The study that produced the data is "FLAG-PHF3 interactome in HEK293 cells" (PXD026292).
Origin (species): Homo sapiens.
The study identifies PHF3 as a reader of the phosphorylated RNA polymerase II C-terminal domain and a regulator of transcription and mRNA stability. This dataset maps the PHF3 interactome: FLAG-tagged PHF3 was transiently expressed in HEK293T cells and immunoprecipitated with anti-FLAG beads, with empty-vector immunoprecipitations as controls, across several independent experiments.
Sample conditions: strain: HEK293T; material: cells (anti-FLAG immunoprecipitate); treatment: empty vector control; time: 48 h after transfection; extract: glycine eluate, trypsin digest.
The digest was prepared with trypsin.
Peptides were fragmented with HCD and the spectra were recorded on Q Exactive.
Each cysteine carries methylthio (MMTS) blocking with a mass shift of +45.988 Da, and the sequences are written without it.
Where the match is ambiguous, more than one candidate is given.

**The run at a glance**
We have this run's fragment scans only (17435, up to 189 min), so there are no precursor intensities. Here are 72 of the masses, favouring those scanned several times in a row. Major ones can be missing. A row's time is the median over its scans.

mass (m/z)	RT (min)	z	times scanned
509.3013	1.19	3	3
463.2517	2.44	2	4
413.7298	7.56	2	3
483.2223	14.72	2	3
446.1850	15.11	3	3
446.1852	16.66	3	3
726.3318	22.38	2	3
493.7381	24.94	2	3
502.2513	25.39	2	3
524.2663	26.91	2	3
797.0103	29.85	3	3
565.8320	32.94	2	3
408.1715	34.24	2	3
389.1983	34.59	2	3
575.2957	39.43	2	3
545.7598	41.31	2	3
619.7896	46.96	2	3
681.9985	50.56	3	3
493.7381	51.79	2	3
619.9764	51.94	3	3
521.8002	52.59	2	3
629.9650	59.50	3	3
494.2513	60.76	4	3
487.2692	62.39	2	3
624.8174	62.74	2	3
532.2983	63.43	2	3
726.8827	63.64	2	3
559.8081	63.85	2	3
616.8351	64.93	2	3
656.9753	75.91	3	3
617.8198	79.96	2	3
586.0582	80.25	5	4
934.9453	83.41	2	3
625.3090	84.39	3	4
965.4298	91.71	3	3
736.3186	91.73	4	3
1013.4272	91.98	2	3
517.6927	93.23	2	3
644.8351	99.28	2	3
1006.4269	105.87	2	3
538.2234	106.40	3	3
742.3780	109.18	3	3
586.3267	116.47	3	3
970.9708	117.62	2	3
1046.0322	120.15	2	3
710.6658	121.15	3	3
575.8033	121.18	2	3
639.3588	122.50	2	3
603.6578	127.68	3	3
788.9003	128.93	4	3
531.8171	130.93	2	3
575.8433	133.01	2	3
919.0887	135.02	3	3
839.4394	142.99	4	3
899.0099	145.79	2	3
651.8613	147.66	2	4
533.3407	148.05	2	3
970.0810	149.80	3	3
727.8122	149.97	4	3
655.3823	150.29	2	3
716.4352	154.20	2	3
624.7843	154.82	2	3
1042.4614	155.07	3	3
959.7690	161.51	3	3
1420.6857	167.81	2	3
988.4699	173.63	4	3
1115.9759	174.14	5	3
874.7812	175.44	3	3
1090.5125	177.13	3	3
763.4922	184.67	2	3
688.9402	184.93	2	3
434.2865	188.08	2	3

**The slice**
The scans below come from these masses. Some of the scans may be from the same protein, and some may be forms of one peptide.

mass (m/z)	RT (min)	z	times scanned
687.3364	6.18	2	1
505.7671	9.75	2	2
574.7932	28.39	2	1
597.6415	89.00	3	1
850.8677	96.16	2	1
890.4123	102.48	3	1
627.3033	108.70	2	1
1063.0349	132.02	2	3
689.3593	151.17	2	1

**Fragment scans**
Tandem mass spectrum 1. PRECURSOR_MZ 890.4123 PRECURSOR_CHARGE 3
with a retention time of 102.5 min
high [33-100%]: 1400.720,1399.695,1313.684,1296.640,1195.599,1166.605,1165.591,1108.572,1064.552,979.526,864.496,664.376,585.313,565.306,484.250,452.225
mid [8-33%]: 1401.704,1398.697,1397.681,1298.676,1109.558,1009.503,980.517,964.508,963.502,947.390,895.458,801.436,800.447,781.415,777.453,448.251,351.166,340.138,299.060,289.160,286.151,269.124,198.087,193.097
What each peak is: y2 +NR = 289.160, y3 +Y = 452.225, y4 +L = 565.306, y5 +V = 664.376, y6 +L = 777.453, y7 +S = 864.496, y8 +D = 979.526, y9 +E = 1108.572, y10 +S = 1195.599, y11 +T = 1296.640, y12 +T = 1397.681, b2 +ER = 286.151, b4 +PT = 484.250, b7 +PSL = 781.415, b8 +N = 895.458, b9 +N = 1009.503, b2-NH3 = 269.124
Assignment: ERPTPSLNNNCTTSEDSLVLYNR (prob. 99%)

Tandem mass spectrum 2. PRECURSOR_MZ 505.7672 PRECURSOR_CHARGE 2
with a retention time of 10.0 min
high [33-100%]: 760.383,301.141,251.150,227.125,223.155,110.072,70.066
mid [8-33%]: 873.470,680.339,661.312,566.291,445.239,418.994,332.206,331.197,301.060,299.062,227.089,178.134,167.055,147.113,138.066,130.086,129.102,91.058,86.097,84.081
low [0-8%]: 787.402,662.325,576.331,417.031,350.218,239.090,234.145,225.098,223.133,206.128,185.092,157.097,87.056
What each peak is: y1 +K = 147.113, y2 +S = 234.145, y3 +P = 331.197, y4 +N = 445.239, y6 +TD = 661.312, y7 +V = 760.383, y8 +L = 873.470, b2 +HL = 251.150, b3 +V = 350.218, b5 +TD = 566.291, b6 +N = 680.339, y1-H2O = 129.102, y1-NH3 = 130.086, b3-H2O = 332.206, b6-H2O = 662.325, a2 = 223.155, int PS-CO = 157.097, int PS = 185.092, P immonium = 70.066, K-NH3 immonium = 84.081, L/I immonium = 86.097, N immonium = 87.056, H immonium = 110.072
Assignment: HLVTDNPSK (prob. 99%)

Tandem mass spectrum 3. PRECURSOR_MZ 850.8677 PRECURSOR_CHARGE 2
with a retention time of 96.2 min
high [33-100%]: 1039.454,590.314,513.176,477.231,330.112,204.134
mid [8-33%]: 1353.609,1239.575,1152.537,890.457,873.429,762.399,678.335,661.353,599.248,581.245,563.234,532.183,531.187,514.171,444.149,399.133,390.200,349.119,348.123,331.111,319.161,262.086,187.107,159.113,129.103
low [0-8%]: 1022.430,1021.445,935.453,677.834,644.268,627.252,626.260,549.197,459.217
What each peak is: y2 +GK = 204.134, y3 +D = 319.161, y4 +A = 390.200, y5 +S = 477.231, y6 +L = 590.314, y7 +A = 661.353, y8 +T = 762.399, y9 +Q = 890.457, y10 +C = 1039.454, y11 +I = 1152.537, y12 +S = 1239.575, y13 +N = 1353.609, b3 +EAM[+15.9949] = 348.123, b5 +NS = 549.197, y1-H2O = 129.103, y2-NH3 = 187.107, y5-H2O = 459.217, y9-NH3 = 873.429, y10-H2O = 1021.445, y10-NH3 = 1022.430, b3-H2O = 330.112, b5-H2O = 531.187, b6-H2O = 644.268, int M[+15.9949]N = 262.086, int M[+15.9949]NS = 349.119
Assignment: EAM[+15.9949]NSICQTALSADGK (prob. 99%)

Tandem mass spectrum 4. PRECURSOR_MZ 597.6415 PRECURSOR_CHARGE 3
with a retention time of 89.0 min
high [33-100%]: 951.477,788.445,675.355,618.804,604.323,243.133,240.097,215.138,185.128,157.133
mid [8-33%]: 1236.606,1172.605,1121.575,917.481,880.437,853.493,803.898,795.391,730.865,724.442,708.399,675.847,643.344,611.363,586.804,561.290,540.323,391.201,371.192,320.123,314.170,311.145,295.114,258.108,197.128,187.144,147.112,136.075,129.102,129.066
What each peak is: y1 +K = 147.112, y3 +PM[+15.9949] = 391.201, y5 +GR = 604.323, y6 +A = 675.355, y7 +L = 788.445, y8 +E = 917.481, y10 +GF = 1121.575, y10^2 = 561.290, y11 +N[+0.9840] = 1236.606, y11^2 = 618.804, y14^2 +EQL = 803.898, b2 +AL = 185.128, b3 +E = 314.170, y1-H2O = 129.102, y5-CH4SO = 540.323, y6-CH4SO = 611.363, y7-CH4SO = 724.442, y8-CH4SO = 853.493, y11-CH4SO = 1172.605, y11-CH4SO^2 = 586.804, y13-NH3^2 = 730.865, y14-NH3^2 = 795.391, a2 = 157.133, int AG = 129.066, int LE-CO = 215.138, int EQ-H2O = 240.097, int LE = 243.133, int EQ = 258.108, int N[+0.9840]GF = 320.123, int LEQ = 371.192
Assignment: ALEQLN[+0.9840]GFELAGRPM[+15.9949]K (prob. 98%)

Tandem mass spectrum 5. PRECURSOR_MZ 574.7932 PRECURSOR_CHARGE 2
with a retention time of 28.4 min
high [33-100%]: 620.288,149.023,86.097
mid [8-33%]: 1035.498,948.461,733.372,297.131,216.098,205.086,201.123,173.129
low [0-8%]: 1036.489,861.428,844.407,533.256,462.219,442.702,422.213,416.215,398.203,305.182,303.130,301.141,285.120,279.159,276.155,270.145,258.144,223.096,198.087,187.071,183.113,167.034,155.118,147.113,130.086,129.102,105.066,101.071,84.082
What each peak is: y1 +K = 147.113, y2 +E = 276.155, y4 +GE = 462.219, y5 +A = 533.256, y6 +S = 620.288, y7 +I = 733.372, y8 +Q = 861.428, y9 +S = 948.461, y10 +S = 1035.498, b2 +LS = 201.123, b4 +SQ = 416.215, y1-H2O = 129.102, y1-NH3 = 130.086, y2-H2O = 258.144, y8-NH3 = 844.407, y8-H2O^2 = 422.213, b2-H2O = 183.113, b3-H2O = 270.145, b4-H2O = 398.203, a2 = 173.129, int GE = 187.071, int SQ-H2O = 198.087, int SQ = 216.098, int SSQ-H2O = 285.120, int SSQ = 303.130, K-NH3 immonium = 84.082, L/I immonium = 86.097, Q immonium = 101.071
Assignment: LSSQISAGEEK (prob. 99%)

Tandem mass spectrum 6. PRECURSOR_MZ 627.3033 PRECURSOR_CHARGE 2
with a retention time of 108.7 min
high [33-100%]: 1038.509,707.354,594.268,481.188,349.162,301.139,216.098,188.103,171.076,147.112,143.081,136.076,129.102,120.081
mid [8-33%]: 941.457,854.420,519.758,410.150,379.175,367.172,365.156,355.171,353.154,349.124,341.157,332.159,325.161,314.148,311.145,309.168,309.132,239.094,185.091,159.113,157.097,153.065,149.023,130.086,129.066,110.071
What each peak is: y1 +K = 147.112, y3 +CN = 410.150, y4 +A = 481.188, y5 +I = 594.268, y6 +L = 707.354, y7 +F = 854.420, y8 +S = 941.457, y9 +P = 1038.509, y9^2 = 519.758, b2 +NT = 216.098, y1-H2O = 129.102, y1-NH3 = 130.086, a2 = 188.103, int PS-CO = 157.097, int PS = 185.091, int PSF-H2O = 314.148, int PSF = 332.159, F immonium = 120.081
Assignment: NTPSFLIACNK (prob. 99%)

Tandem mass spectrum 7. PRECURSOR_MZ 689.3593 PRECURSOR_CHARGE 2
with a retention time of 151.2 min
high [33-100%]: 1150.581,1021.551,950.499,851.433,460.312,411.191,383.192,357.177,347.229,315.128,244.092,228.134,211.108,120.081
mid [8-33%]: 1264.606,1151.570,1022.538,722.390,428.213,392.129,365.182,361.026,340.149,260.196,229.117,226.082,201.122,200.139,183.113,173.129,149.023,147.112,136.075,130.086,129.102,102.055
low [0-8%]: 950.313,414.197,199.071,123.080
What each peak is: y1 +K = 147.112, y2 +L = 260.196, y3 +S = 347.229, y4 +L = 460.312, y6 +CL = 722.390, y7 +E = 851.433, y8 +V = 950.499, y9 +A = 1021.551, y10 +E = 1150.581, b2 +IN = 228.134, b3 +E = 357.177, b4 +A = 428.213, y1-H2O = 129.102, y1-NH3 = 130.086, b2-NH3 = 211.108, b3-NH3 = 340.149, b4-NH3 = 411.191, a2 = 200.139, int LS-CO = 173.129, int LS-H2O = 183.113, int LS = 201.122, int NE-H2O = 226.082, int VE = 229.117, int NE = 244.092, int NEA = 315.128, int ECL = 392.129, int NEAV = 414.197, E immonium = 102.055
Assignment: INEAVECLLSLK (prob. 99%)

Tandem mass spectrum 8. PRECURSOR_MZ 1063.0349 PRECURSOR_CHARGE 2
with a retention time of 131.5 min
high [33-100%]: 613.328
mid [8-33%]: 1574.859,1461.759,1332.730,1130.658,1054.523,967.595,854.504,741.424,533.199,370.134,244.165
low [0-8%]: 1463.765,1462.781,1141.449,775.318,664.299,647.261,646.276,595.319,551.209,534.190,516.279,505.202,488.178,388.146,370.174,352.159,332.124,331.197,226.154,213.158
What each peak is: none made
Assignment: no confident match

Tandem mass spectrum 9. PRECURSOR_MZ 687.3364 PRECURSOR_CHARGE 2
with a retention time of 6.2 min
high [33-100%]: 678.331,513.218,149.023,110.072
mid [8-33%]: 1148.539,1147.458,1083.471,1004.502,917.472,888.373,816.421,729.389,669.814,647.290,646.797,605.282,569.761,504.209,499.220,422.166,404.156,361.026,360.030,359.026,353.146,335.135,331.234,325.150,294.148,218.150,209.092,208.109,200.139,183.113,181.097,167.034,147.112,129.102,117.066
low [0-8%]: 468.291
What each peak is: y1 +K = 147.112, y2 +A = 218.150, y3 +L = 331.234, y4 +H = 468.291, y7 +SSS = 729.389, y8 +S = 816.421, y9 +T = 917.472, y10 +S = 1004.502, y1-H2O = 129.102, y2-H2O = 200.139, b2-H2O = 208.109, b2-NH3 = 209.092, b4-NH3 = 353.146, b10-H2O = 888.373, b11-H2O^2 = 513.218, b12-H2O^2 = 569.761, b13-H2O^2 = 605.282, precursor-H2O^2 = 678.331, H immonium = 110.072
Assignment: QPGSSTSSSSHLAK (prob. 99%)

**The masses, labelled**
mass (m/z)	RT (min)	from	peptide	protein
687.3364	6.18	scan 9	QPGSSTSSSSHLAK	OBI1
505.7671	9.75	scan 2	HLVTDNPSK	OBI1
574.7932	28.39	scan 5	LSSQISAGEEK	MTDH
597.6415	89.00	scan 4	ALEQLN[+0.9840]GFELAGRPM[+15.9949]K	RBM39
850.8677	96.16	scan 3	EAM[+15.9949]NSICQTALSADGK	OBI1
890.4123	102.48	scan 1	ERPTPSLNNNCTTSEDSLVLYNR	EPRS1
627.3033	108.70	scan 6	NTPSFLIACNK	SRPRB
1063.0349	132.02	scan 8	unlabelled	-
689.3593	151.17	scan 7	INEAVECLLSLK	EPRS1

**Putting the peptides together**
- Scans 1 and 7: 2 peptides of Bifunctional glutamate/proline--tRNA ligase (EPRS1, P07814). These scans cover residues 734-756 and 850-861 of its 1512 residues.
- Scans 2, 3 and 9: 3 peptides of ORC ubiquitin ligase 1 (OBI1, Q5W0B1). These scans cover residues 143-151, 265-280 and 301-314 of its 726 residues.